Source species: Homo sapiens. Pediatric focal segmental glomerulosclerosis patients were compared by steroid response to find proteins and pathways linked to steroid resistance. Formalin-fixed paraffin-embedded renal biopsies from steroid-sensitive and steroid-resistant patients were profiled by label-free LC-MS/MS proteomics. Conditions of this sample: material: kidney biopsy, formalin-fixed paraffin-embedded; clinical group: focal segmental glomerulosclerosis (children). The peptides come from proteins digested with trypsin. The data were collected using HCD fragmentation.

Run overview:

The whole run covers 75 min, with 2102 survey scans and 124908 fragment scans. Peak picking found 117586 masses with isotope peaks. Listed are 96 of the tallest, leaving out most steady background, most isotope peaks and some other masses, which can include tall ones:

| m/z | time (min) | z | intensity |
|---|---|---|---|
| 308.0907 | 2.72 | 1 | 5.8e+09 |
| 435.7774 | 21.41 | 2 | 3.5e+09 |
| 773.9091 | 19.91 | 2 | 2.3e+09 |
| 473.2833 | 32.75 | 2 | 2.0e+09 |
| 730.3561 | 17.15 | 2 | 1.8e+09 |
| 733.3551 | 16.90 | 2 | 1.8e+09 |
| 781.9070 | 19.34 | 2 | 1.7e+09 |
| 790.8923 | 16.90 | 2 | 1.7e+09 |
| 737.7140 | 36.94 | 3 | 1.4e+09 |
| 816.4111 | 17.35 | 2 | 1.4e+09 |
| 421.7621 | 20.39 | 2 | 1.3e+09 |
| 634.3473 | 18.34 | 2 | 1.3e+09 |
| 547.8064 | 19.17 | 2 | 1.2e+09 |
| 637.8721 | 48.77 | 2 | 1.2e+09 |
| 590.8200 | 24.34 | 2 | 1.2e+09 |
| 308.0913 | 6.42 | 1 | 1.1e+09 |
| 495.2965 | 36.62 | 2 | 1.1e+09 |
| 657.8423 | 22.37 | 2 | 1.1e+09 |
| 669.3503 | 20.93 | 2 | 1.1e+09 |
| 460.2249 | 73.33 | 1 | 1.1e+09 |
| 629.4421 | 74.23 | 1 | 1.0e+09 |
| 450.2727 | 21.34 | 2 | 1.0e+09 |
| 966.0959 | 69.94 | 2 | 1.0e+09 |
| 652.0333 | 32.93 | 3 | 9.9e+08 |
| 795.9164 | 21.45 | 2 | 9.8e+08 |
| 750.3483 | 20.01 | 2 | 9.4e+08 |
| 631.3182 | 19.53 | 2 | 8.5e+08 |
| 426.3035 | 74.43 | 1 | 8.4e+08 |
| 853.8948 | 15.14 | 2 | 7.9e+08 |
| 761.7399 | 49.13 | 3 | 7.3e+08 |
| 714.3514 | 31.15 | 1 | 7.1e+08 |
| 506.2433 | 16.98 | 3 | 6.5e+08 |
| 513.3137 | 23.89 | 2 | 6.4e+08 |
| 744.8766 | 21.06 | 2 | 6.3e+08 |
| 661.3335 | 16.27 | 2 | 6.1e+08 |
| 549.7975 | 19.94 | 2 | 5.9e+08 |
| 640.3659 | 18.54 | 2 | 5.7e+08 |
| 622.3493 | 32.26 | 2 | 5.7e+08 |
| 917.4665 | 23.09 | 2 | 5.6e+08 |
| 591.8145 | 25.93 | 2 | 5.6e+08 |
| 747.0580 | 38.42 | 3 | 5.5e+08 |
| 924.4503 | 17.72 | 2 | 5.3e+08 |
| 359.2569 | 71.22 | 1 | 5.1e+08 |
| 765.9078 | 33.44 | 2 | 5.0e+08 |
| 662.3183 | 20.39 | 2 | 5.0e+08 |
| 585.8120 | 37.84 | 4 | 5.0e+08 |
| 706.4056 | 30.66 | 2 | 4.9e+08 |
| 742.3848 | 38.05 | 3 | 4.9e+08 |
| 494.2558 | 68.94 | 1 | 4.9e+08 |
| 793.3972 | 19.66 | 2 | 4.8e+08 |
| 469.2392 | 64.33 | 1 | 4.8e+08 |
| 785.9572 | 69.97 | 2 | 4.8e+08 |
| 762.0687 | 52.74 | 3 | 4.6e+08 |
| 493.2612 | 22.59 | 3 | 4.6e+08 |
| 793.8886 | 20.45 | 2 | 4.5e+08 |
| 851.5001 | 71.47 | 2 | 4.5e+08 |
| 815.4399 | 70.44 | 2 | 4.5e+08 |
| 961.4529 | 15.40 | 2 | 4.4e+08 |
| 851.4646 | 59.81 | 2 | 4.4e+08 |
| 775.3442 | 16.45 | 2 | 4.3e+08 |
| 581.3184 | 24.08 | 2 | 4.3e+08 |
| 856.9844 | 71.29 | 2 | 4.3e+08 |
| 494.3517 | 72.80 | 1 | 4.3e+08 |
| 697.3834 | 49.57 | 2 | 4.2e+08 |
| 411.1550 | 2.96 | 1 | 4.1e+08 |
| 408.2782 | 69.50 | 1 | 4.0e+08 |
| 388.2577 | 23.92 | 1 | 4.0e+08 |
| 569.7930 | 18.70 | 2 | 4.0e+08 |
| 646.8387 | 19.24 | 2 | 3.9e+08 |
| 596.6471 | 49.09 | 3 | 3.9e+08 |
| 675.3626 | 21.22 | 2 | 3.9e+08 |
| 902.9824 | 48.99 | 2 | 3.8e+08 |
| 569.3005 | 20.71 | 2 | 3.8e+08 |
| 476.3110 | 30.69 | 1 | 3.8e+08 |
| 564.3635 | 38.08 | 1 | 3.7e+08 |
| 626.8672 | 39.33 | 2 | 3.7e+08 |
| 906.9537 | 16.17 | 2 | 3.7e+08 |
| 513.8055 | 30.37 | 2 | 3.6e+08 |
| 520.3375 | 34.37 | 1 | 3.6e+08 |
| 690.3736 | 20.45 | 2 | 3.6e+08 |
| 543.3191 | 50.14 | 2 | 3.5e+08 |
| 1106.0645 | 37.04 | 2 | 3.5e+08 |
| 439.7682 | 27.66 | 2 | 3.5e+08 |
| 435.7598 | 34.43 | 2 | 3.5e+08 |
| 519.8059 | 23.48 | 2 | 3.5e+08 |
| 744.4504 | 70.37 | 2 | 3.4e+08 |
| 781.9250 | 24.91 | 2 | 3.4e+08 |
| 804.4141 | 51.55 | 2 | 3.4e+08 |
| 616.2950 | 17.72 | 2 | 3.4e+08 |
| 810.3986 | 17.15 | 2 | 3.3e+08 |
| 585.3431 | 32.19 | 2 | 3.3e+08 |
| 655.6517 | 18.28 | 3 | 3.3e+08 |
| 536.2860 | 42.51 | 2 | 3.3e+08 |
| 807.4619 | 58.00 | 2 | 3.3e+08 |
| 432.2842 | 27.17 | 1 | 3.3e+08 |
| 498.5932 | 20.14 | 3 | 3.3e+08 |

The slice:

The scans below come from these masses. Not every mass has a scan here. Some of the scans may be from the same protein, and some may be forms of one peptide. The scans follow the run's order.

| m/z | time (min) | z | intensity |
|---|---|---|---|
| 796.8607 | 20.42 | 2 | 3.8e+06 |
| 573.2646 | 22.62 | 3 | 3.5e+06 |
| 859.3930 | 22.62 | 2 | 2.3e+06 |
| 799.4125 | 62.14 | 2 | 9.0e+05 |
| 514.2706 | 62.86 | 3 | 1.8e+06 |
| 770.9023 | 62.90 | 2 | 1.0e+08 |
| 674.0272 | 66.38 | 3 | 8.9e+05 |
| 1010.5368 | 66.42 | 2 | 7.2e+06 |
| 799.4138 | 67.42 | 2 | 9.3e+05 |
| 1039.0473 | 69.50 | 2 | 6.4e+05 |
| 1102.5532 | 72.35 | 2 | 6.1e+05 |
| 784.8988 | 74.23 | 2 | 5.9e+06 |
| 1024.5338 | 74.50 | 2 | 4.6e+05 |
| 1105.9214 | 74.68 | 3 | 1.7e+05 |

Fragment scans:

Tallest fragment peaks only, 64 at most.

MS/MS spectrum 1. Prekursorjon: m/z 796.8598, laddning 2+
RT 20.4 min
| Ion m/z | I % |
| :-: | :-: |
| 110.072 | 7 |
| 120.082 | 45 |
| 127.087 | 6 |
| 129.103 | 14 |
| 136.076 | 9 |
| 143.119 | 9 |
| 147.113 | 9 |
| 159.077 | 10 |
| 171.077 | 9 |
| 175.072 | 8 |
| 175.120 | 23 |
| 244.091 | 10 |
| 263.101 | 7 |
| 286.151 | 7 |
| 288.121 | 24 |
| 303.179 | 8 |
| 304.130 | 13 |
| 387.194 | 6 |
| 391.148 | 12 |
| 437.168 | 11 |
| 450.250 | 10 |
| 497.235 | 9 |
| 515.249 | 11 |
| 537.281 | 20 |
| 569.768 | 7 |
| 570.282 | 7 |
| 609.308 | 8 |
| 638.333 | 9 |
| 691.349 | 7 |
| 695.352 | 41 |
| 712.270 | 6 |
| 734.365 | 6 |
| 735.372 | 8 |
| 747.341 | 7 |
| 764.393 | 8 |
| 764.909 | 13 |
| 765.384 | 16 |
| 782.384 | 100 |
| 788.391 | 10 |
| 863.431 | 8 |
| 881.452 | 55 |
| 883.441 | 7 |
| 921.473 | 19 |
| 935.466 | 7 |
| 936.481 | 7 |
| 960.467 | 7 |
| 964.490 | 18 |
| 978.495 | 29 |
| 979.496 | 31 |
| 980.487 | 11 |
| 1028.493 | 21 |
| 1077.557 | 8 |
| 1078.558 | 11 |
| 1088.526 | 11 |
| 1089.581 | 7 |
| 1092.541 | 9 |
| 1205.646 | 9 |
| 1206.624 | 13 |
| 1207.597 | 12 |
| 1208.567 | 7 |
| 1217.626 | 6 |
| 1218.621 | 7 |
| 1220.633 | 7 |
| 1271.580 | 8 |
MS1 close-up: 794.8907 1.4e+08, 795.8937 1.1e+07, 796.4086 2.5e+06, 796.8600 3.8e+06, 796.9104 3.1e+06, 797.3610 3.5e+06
Interpreted peaks:
y_7	782.384
y_8	881.452
imm. F	120.082
y_6	695.352
y_1	175.120
y_9	1028.493
y_4	537.281
y_9-CH4SO	964.490
b_3-H2O	304.130
b_4	437.168
y_3	450.250
internal GT	159.077
y_5	638.333
y_8-H2O	863.431
b_2	175.072
y_2	303.179
y_11	1271.580
y_2-NH3	286.151
y_10-H2O^2	569.768
b_6	712.270
Sequence: SSFDQM(+15.99)VSGTSFQR
Estimated confidence: very high, 99%
From: 2-oxoglutarate dehydrogenase-like, mitochondrial (OGDHL, Q9ULD0)

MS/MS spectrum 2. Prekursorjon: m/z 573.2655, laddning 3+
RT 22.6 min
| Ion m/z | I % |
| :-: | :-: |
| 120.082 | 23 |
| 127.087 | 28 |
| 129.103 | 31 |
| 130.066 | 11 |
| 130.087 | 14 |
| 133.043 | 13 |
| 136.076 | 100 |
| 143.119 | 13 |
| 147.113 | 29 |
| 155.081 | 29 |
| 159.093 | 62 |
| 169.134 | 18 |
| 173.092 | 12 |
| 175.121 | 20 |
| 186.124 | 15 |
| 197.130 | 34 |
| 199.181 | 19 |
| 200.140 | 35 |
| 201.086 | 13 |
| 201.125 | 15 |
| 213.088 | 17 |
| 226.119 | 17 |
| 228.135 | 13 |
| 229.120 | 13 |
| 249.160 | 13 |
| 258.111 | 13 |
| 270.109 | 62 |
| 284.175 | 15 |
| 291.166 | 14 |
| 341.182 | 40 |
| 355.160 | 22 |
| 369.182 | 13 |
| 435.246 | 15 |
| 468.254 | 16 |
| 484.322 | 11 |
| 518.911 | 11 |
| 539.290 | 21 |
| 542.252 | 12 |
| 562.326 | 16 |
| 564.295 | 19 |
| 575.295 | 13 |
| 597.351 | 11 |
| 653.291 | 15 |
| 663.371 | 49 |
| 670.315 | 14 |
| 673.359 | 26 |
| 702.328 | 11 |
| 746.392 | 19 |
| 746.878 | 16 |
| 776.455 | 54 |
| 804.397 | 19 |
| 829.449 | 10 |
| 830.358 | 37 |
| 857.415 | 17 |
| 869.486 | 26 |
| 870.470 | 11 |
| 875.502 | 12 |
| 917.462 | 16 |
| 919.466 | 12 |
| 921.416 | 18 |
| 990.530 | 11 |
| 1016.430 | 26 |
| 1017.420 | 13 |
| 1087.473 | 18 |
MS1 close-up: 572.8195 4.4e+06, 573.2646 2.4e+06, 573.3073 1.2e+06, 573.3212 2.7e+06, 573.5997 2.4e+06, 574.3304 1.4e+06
Interpreted peaks:
imm. Y	136.076
imm. W	159.093
y_6	830.358
y_1-H2O	129.103
y_1	147.113
y_7	1016.430
internal PGAE	355.160
y_8	1087.473
internal PGA	226.119
y_2	284.175
y_5-NH3	653.291
y_5	670.315
y_1-NH3	130.087
imm. C(cam)	133.043
internal GAE	258.111
y_4	542.252
y_13^3	518.911
Sequence: YPGAELAWC(+57.02)QEEHK
Estimated confidence: very high, 99%
From: 2-oxoglutarate dehydrogenase-like, mitochondrial (OGDHL, Q9ULD0)
Likely interfering peptide: GPDVLTATVSGK (2+, m/z 572.82): b_2 155.081, b_3 270.109, y_3 291.166, y_6 562.326, y_7 663.371, y_8 776.455

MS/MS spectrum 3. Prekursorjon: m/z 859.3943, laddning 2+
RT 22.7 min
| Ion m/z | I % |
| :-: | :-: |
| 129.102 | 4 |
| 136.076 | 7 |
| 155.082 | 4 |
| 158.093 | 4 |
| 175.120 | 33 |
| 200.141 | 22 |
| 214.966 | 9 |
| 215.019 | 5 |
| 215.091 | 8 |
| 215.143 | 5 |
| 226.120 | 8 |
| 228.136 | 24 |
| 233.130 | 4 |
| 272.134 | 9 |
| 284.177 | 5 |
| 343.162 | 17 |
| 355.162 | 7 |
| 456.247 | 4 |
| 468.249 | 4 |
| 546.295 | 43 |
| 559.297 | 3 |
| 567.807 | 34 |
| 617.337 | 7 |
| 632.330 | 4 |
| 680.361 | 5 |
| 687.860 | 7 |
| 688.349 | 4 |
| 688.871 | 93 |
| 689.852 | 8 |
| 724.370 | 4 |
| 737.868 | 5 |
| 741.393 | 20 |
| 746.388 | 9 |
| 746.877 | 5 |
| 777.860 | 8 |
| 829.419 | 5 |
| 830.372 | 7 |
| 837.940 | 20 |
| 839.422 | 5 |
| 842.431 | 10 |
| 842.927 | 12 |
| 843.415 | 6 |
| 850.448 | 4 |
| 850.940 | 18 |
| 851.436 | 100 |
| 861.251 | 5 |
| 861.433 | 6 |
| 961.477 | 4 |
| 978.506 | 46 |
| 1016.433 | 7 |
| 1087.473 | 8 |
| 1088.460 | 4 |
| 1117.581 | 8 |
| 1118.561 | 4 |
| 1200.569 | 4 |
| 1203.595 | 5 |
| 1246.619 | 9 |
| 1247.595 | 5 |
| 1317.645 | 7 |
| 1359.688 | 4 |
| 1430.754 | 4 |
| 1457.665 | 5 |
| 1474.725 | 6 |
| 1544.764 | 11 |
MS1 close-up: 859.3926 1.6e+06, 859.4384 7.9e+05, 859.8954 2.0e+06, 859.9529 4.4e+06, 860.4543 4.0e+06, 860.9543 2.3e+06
Same neutral mass as scan 2, in a different charge state and at about the same time. The peaks in common include that scan's y_2, y_7 and y_8.
Interpreted peaks:
y_13^2	777.860
y_8	1087.473
imm. Y	136.076
y_7	1016.433
y_2	284.177
y_12	1457.665
y_9	1200.569
a_2	233.130
Sequence: YPGAELAWC(+57.02)QEEHK
Estimated confidence: high, 90%
From: 2-oxoglutarate dehydrogenase-like, mitochondrial (OGDHL, Q9ULD0)

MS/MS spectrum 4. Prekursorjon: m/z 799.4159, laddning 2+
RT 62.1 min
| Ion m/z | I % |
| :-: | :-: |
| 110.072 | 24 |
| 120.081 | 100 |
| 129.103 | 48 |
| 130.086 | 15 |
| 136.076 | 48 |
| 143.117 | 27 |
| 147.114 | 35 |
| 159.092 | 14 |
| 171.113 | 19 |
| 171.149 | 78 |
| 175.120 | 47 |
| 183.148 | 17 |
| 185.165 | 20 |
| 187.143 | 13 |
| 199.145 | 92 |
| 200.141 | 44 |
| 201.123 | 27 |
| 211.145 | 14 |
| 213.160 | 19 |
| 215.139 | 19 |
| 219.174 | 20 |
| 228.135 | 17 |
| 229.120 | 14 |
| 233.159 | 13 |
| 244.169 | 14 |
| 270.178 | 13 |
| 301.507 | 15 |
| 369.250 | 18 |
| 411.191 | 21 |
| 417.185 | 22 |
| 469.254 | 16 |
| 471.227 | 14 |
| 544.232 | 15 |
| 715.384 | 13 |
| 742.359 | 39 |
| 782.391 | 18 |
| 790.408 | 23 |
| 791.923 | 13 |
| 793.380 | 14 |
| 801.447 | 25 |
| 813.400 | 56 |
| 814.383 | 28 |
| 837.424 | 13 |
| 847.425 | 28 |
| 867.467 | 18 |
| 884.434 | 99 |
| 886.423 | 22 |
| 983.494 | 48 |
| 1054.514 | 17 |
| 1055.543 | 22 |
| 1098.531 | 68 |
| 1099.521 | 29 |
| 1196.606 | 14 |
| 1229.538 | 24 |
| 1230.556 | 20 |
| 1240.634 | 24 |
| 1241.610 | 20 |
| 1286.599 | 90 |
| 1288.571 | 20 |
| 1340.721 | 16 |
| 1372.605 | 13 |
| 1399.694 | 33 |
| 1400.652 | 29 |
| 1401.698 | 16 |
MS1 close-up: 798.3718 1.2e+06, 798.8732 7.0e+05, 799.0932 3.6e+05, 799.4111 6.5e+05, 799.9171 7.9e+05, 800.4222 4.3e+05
Interpreted peaks:
imm. F	120.081
y_7	884.434
b_2	199.145
y_11	1286.599
a_2	171.149
y_9	1098.531
y_6	813.400
y_8	983.494
y_1	175.120
y_5	742.359
y_12	1399.694
internal IG-CO	143.117
y_10	1229.538
p-H2O^2	790.408
internal IGMD	417.185
internal VI-CO	185.165
internal IG	171.113
internal VI	213.160
b_4	369.250
y_3	469.254
Sequence: VVIGMDVAASE(+57.02)FFR
Estimated confidence: moderate, 75%
From: Alpha-enolase (ENO1, P06733), if the peptide is right

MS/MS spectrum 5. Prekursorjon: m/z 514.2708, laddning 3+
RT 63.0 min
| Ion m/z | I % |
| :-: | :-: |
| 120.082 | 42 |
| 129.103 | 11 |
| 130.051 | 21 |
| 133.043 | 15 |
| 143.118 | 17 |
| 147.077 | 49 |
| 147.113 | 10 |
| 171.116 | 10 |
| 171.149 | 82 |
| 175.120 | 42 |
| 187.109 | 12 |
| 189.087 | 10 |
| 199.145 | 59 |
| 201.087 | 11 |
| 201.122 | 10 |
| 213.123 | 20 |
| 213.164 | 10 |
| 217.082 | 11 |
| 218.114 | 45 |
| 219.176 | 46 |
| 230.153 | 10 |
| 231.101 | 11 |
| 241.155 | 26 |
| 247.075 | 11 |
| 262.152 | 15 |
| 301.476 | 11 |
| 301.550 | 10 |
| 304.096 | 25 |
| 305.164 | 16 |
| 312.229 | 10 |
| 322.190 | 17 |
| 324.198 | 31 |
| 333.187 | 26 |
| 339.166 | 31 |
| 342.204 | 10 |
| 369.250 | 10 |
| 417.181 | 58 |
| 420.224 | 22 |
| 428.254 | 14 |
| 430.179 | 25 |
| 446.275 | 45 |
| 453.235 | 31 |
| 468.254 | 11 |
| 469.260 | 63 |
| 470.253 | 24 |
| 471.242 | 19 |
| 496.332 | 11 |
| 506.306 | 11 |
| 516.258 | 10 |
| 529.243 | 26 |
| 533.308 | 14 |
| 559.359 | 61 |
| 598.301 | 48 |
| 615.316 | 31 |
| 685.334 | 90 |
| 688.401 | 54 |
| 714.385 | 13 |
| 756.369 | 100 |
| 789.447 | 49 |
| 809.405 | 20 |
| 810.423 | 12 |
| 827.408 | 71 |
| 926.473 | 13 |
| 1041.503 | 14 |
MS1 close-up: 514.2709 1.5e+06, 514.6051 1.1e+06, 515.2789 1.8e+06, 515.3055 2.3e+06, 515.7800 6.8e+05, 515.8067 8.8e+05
Interpreted peaks:
y_6	756.369
y_5	685.334
a_2	171.149
y_7	827.408
y_3	469.260
b_2	199.145
internal IGMD	417.181
y_4	598.301
y_1	175.120
imm. F	120.082
b_6	615.316
internal GMD	304.096
y_7-H2O	809.405
y_2	322.190
y_2-NH3	305.164
y_9	1041.503
y_8	926.473
b_7	714.385
internal MD	247.075
internal SE	217.082
internal SE-CO	189.087
b_3	312.229
b_4	369.250
Sequence: VVIGMDVAASEFFR
Estimated confidence: very high, 99%
From: Alpha-enolase (ENO1, P06733)

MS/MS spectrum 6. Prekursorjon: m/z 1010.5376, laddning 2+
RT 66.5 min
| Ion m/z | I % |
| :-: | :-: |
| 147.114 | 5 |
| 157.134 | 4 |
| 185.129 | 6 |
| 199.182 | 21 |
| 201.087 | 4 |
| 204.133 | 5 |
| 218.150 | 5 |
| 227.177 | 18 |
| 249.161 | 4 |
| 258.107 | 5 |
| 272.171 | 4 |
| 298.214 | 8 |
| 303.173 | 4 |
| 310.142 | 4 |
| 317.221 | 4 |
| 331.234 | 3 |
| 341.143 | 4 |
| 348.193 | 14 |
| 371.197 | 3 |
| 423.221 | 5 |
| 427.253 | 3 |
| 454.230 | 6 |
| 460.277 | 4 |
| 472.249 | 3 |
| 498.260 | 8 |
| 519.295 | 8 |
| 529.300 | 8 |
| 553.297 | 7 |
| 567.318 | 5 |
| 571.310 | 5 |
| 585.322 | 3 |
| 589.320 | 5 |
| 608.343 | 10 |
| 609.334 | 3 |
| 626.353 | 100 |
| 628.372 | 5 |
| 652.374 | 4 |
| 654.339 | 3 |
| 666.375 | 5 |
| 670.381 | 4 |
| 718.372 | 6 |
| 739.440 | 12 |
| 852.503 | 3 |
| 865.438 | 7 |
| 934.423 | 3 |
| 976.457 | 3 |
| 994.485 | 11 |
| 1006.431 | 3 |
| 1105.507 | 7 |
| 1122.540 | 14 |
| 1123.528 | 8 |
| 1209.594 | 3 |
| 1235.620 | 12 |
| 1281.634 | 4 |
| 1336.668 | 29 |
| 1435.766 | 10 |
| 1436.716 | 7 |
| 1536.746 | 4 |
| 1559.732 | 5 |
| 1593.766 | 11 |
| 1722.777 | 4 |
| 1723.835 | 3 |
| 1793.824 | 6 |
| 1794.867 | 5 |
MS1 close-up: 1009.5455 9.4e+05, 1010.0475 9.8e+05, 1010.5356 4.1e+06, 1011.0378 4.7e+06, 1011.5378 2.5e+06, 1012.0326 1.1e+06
Interpreted peaks:
y_11	1336.668
a_2	199.182
b_2	227.177
y_9	1122.540
y_10	1235.620
y_8	994.485
b_3	298.214
y_9-NH3	1105.507
y_7	865.438
y_6	718.372
b_6-H2O	567.318
y_5	589.320
y_5-H2O	571.310
b_7-H2O	666.375
y_2	218.150
y_1	147.114
y_4	460.277
internal LQE	371.197
b_4	427.253
b_6	585.322
y_8-H2O	976.457
y_3	331.234
Sequence: LIAEGTVTLQEFEEEIAK
Estimated confidence: very high, 99%
From: 2-oxoglutarate dehydrogenase-like, mitochondrial (OGDHL, Q9ULD0)

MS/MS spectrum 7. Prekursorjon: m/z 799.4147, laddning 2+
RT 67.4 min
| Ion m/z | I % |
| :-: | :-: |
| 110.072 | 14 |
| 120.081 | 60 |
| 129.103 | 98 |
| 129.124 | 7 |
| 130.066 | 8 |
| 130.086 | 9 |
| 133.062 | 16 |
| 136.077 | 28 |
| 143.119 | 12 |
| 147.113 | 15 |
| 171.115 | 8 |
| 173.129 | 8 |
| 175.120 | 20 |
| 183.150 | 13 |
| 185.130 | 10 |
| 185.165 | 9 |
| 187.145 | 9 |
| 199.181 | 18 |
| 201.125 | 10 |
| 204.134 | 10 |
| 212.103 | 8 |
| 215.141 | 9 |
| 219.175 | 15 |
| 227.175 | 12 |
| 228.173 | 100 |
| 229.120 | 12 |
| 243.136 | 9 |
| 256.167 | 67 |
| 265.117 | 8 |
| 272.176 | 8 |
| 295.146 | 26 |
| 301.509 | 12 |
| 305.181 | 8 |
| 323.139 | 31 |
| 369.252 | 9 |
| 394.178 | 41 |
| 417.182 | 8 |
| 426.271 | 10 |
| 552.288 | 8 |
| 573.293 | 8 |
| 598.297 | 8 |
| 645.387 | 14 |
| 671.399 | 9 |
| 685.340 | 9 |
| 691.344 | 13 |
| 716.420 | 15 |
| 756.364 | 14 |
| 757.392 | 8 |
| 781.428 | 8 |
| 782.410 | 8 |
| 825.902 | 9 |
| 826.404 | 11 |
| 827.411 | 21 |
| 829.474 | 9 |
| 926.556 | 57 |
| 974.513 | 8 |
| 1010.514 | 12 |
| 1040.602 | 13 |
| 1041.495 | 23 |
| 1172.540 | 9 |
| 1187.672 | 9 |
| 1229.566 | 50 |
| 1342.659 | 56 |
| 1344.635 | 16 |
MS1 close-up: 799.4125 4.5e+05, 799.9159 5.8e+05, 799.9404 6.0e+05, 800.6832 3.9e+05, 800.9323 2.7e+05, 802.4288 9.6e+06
Compared with scan 5, this peptide measures about 57.02 Da heavier. Shared peaks include that scan's y_1, y_4, y_5, y_6, y_7 and y_9. Shifted by that mass: scan 5's b_2 to 256.167, b_3 to 369.252, b_4 to 426.271.
Interpreted peaks:
a_2	228.173
a_1	129.103
b_2	256.167
imm. F	120.081
y_12	1342.659
y_11	1229.566
internal FF	295.146
y_9	1041.495
y_7	827.411
y_1	175.120
y_6	756.364
internal IG-CO	143.119
b_4	426.271
y_5	685.340
b_3	369.252
y_10	1172.540
y_4	598.297
internal IGMD	417.182
internal IG	171.115
Sequence: (+57.02)-VVIGMDVAASEFFR
Estimated confidence: moderate, 65%
From: Alpha-enolase (ENO1, P06733), if the peptide is right

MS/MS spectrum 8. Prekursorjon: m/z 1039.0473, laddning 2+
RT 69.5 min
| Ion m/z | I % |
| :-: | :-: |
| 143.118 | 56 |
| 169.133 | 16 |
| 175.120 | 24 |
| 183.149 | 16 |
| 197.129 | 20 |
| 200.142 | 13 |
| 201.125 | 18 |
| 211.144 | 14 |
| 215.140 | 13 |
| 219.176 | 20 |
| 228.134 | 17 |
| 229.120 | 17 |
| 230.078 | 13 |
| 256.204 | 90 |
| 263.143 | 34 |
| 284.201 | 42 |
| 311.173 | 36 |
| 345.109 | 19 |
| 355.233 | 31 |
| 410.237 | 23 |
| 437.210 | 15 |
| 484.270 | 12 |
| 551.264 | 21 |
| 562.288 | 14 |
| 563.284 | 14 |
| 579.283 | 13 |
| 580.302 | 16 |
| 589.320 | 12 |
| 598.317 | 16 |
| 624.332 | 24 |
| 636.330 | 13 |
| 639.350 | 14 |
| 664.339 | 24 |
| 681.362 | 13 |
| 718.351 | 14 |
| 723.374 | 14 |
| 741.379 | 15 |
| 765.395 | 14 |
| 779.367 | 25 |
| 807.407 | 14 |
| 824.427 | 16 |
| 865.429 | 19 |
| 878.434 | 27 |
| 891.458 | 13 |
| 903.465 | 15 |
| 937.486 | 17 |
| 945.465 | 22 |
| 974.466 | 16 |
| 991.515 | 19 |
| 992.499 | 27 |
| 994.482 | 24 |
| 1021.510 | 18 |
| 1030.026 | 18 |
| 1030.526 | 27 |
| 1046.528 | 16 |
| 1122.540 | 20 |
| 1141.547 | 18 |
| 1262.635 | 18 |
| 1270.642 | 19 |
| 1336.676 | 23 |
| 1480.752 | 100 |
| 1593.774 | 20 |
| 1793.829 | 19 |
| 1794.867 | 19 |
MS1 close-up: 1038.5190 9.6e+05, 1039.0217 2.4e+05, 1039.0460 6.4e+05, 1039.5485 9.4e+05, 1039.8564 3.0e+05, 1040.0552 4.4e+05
Compared with scan 6, this peptide measures about 57.02 Da heavier. Recurring here: scan 6's y_5, y_7, y_8, y_9 and y_11. Shifted by that mass: that scan's b_2 to 284.201, b_3 to 355.233, b_4 to 484.270.
Interpreted peaks:
a_2	256.204
a_1	143.118
b_2	284.201
b_3	355.233
p-NH3^2	1030.526
b_6-H2O	624.332
y_8	994.482
y_11	1336.676
y_17-NH3^2	945.465
y_9	1122.540
y_14	1593.774
y_7	865.429
p-H2O^2	1030.026
y_2-NH3	201.125
y_6	718.351
y_5	589.320
b_4	484.270
Sequence: (+57.02)-LIAEGTVTLQEFEEEIAK
Estimated confidence: moderate, 70%
From: 2-oxoglutarate dehydrogenase-like, mitochondrial (OGDHL, Q9ULD0), if the peptide is right

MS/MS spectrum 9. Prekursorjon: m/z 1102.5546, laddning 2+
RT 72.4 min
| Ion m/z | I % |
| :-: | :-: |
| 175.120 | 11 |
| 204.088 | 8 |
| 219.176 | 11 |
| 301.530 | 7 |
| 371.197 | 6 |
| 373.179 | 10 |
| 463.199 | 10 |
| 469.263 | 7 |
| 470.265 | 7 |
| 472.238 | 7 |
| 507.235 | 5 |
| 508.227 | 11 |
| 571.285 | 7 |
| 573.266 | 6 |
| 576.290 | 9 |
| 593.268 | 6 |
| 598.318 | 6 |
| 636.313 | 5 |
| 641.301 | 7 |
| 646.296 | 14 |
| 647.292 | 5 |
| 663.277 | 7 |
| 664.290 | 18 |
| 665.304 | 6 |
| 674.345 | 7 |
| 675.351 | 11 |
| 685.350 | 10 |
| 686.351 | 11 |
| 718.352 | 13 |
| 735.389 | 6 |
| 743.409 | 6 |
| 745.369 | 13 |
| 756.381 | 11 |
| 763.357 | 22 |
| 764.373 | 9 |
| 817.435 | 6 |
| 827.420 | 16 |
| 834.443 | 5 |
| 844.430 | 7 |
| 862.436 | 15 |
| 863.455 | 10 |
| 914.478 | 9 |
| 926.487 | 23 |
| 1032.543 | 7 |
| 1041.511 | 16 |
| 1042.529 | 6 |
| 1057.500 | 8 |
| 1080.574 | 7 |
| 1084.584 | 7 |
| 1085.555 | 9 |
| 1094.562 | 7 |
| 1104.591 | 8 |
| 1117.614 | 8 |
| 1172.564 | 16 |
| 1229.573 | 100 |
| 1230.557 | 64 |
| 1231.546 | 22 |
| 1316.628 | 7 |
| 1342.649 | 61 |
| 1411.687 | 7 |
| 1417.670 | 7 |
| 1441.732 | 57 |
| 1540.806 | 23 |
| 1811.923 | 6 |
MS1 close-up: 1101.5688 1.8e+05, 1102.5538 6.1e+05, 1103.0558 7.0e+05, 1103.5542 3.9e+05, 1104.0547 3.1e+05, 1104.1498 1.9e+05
Compared with scan 5, this peptide measures about 663.30 Da heavier. Recurring here: scan 5's y_1, y_3, y_5, y_6, y_7, y_8 and y_9. Moved by the same mass: scan 5's b_2 to 862.436 (b_8 here), b_4 to 1032.543 (b_10 here).
Interpreted peaks:
y_11	1229.573
y_12	1342.649
y_13	1441.732
y_14	1540.806
y_8	926.487
b_7	763.357
b_6	664.290
y_9	1041.511
y_10	1172.564
y_7	827.420
b_8	862.436
b_6-H2O	646.296
b_7-H2O	745.369
y_1	175.120
y_6	756.381
y_5	685.350
internal TDK(+27.99)	373.179
internal DK(+27.99)VV	470.265
y_3	469.263
b_8-H2O	844.430
b_10	1032.543
internal DK(+27.99)V	371.197
y_16	1811.923
a_8	834.443
Sequence: AGYTDK(+27.99)VVIGMDVAASEFFR
Estimated confidence: moderate, 80%
Runners-up: (+27.99)-AGYTDKVVIGMDVAASEFFR - very low, 10%
The peaks do not settle the modification site.
From: Alpha-enolase (ENO1, P06733)

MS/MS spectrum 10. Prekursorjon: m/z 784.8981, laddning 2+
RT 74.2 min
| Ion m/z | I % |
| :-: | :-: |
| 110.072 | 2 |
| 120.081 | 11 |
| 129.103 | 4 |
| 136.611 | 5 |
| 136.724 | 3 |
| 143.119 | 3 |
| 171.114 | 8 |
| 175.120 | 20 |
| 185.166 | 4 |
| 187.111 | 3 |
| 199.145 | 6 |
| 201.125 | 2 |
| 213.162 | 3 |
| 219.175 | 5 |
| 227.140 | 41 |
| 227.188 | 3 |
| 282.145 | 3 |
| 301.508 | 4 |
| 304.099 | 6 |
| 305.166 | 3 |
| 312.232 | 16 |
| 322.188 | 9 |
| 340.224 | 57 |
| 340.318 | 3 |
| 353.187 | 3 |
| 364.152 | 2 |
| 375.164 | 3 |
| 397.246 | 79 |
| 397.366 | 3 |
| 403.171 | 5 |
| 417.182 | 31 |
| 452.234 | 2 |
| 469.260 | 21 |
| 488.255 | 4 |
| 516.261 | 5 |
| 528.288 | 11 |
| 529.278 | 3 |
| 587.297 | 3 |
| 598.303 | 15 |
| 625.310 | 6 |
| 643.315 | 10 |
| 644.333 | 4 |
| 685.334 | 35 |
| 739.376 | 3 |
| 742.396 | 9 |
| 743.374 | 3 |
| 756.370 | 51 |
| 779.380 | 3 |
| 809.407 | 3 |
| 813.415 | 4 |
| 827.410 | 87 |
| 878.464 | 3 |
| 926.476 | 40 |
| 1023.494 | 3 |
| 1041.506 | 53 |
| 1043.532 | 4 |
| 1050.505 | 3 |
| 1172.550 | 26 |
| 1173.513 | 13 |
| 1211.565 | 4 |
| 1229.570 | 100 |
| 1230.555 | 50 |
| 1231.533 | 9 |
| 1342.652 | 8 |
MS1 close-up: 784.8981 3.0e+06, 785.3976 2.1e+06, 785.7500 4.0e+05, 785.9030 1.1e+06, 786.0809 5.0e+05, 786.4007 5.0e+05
Relative to scan 5, the neutral mass is about 27.99 Da heavier. Shared peaks include scan 5's y_2, y_3, y_4, y_5, y_6, y_7, y_8 and y_9. Shifted by that mass: scan 5's b_2 to 227.140, b_3 to 340.224, b_4 to 397.246, b_6 to 643.315.
Interpreted peaks:
y_11	1229.570
y_7	827.410
b_4	397.246
b_3	340.224
y_9	1041.506
y_6	756.370
b_2	227.140
y_8	926.476
y_5	685.334
internal IGMD	417.182
y_10	1172.550
y_3	469.260
y_1	175.120
a_3	312.232
y_4	598.303
imm. F	120.081
b_5	528.288
b_6	643.315
y_2	322.188
internal IG	171.114
y_12	1342.652
a_2	199.145
internal GMD	304.099
b_6-H2O	625.310
y_11-H2O	1211.565
internal VI-CO	185.166
b_8	813.415
internal VI	213.162
internal IG-CO	143.119
y_9-H2O	1023.494
y_2-NH3	305.166
y_3-NH3	452.234
internal SEF	364.152
Sequence: (+27.99)-VVIGMDVAASEFFR
Estimated confidence: high, 90%
From: Alpha-enolase (ENO1, P06733)

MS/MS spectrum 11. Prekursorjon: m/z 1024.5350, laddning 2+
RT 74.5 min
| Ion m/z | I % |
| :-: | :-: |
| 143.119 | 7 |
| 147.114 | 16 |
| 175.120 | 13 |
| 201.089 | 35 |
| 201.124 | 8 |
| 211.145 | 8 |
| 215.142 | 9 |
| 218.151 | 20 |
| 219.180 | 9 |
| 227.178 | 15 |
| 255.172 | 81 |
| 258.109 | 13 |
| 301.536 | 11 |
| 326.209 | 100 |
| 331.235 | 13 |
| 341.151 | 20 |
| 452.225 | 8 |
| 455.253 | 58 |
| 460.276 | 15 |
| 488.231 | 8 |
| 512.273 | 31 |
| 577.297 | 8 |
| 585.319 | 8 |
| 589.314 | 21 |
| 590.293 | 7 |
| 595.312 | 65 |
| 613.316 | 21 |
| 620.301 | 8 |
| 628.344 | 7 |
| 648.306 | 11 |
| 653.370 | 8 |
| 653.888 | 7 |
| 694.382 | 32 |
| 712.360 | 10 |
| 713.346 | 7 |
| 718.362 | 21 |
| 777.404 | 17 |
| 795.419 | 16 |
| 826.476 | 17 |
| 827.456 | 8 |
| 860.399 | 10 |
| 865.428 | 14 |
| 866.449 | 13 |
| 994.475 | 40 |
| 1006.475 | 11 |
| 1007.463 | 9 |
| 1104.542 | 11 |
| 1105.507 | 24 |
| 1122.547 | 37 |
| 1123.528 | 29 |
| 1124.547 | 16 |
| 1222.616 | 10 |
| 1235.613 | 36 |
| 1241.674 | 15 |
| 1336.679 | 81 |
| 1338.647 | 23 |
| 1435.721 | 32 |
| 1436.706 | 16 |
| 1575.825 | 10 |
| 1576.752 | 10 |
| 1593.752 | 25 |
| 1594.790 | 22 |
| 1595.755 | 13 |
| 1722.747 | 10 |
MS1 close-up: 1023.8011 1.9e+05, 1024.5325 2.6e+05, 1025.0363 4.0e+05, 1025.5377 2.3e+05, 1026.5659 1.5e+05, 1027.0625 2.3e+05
Compared with scan 6, this peptide measures about 27.99 Da heavier. The peaks in common include that scan's y_4, y_5, y_6, y_7, y_8, y_9, y_10 and y_11. Shifted by that mass: scan 6's b_2 to 255.172, b_3 to 326.209, b_4 to 455.253, b_6 to 613.316.
Interpreted peaks:
b_3	326.209
b_2	255.172
y_11	1336.679
b_6-H2O	595.312
b_4	455.253
y_8	994.475
y_9	1122.547
y_10	1235.613
internal AE	201.089
y_12	1435.721
b_7-H2O	694.382
b_5	512.273
y_9-NH3	1105.507
y_6	718.362
y_5	589.314
b_6	613.316
y_2	218.151
y_1	147.114
b_8-H2O	795.419
a_2	227.178
y_4	460.276
y_7	865.428
internal QE	258.109
y_3	331.235
y_9-H2O	1104.542
y_14-NH3	1576.752
y_2-NH3	201.124
Sequence: (+27.99)-LIAEGTVTLQEFEEEIAK
Estimated confidence: high, 90%
From: 2-oxoglutarate dehydrogenase-like, mitochondrial (OGDHL, Q9ULD0)

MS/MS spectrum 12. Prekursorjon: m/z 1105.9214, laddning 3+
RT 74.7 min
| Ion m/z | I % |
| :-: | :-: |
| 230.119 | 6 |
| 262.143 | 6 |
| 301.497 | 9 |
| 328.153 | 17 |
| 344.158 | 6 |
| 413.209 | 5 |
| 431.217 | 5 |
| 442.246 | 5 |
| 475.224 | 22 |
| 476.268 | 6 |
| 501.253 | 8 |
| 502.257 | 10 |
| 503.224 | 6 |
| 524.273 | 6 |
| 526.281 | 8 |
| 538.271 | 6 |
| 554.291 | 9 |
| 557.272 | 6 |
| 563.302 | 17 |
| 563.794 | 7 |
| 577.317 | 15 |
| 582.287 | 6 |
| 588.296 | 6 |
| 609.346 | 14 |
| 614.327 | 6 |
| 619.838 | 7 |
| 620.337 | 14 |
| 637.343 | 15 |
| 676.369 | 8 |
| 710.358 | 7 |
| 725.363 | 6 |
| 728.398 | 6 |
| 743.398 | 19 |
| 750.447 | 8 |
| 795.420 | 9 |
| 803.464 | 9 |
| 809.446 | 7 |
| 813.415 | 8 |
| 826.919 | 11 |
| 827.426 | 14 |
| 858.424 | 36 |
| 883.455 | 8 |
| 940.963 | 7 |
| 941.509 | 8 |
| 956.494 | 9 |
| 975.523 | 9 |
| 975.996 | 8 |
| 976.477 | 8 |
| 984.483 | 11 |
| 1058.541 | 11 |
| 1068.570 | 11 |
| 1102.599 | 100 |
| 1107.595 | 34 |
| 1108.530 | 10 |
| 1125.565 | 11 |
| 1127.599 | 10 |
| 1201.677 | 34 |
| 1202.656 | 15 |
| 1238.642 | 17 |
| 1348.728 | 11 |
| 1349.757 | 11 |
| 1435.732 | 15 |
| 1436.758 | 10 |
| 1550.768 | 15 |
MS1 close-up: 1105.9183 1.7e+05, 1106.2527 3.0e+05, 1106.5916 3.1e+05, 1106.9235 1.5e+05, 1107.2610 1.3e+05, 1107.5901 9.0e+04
Interpreted peaks:
y_10	1102.599
b_8	858.424
y_11	1201.677
b_7	743.398
b_12	1238.642
b_11^2	563.302
y_5	577.317
y_14	1550.768
b_16^2 iso1	827.426
y_12	1348.728
b_16^2	826.919
b_19^2	984.483
b_11	1125.565
b_10	1068.570
b_5	502.257
b_11-H2O^2	554.291
b_13^2	676.369
b_17^2	883.455
b_19-NH3^2	975.996
b_12^2	619.838
b_18^2	940.963
y_4	476.268
y_2	262.143
b_4	431.217
b_4-H2O	413.209
Sequence: GHHVAQLDPLGILDADLDSFVPSDLITTIDK
Estimated confidence: very high, 99%
From: 2-oxoglutarate dehydrogenase-like, mitochondrial (OGDHL, Q9ULD0)

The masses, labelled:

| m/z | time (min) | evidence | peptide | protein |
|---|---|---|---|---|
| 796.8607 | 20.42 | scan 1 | SSFDQM(+15.99)VSGTSFQR | OGDHL |
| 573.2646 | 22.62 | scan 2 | YPGAELAWC(+57.02)QEEHK | OGDHL |
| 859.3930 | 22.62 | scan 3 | YPGAELAWC(+57.02)QEEHK | OGDHL |
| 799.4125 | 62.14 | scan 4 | VVIGMDVAASE(+57.02)FFR (uncertain) | ENO1, if the peptide is right |
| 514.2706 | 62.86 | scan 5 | VVIGMDVAASEFFR | ENO1 |
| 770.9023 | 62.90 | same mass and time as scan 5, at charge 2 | VVIGMDVAASEFFR | ENO1 |
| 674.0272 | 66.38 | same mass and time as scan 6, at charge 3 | LIAEGTVTLQEFEEEIAK | OGDHL |
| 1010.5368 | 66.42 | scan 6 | LIAEGTVTLQEFEEEIAK | OGDHL |
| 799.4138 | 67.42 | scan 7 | (+57.02)-VVIGMDVAASEFFR (uncertain) | ENO1, if the peptide is right |
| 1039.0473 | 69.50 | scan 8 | (+57.02)-LIAEGTVTLQEFEEEIAK (uncertain) | OGDHL, if the peptide is right |
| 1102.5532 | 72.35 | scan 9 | AGYTDK(+27.99)VVIGMDVAASEFFR (site uncertain) | ENO1 |
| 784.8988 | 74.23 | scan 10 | (+27.99)-VVIGMDVAASEFFR | ENO1 |
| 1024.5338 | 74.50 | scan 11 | (+27.99)-LIAEGTVTLQEFEEEIAK | OGDHL |
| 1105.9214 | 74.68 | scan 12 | GHHVAQLDPLGILDADLDSFVPSDLITTIDK | OGDHL |

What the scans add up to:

- Scans 1, 2, 3, 6, 11 and 12: 4 peptides of 2-oxoglutarate dehydrogenase-like, mitochondrial (OGDHL, Q9ULD0). These scans cover residues 128-158, 531-548, 856-869 and 934-947 of its 1010 residues. Scan 8 may belong here too.
- Scans 5, 9 and 10: 2 peptides of Alpha-enolase (ENO1, P06733). These scans cover residues 234-253 of its 434 residues. Scans 4 and 7 may belong here too.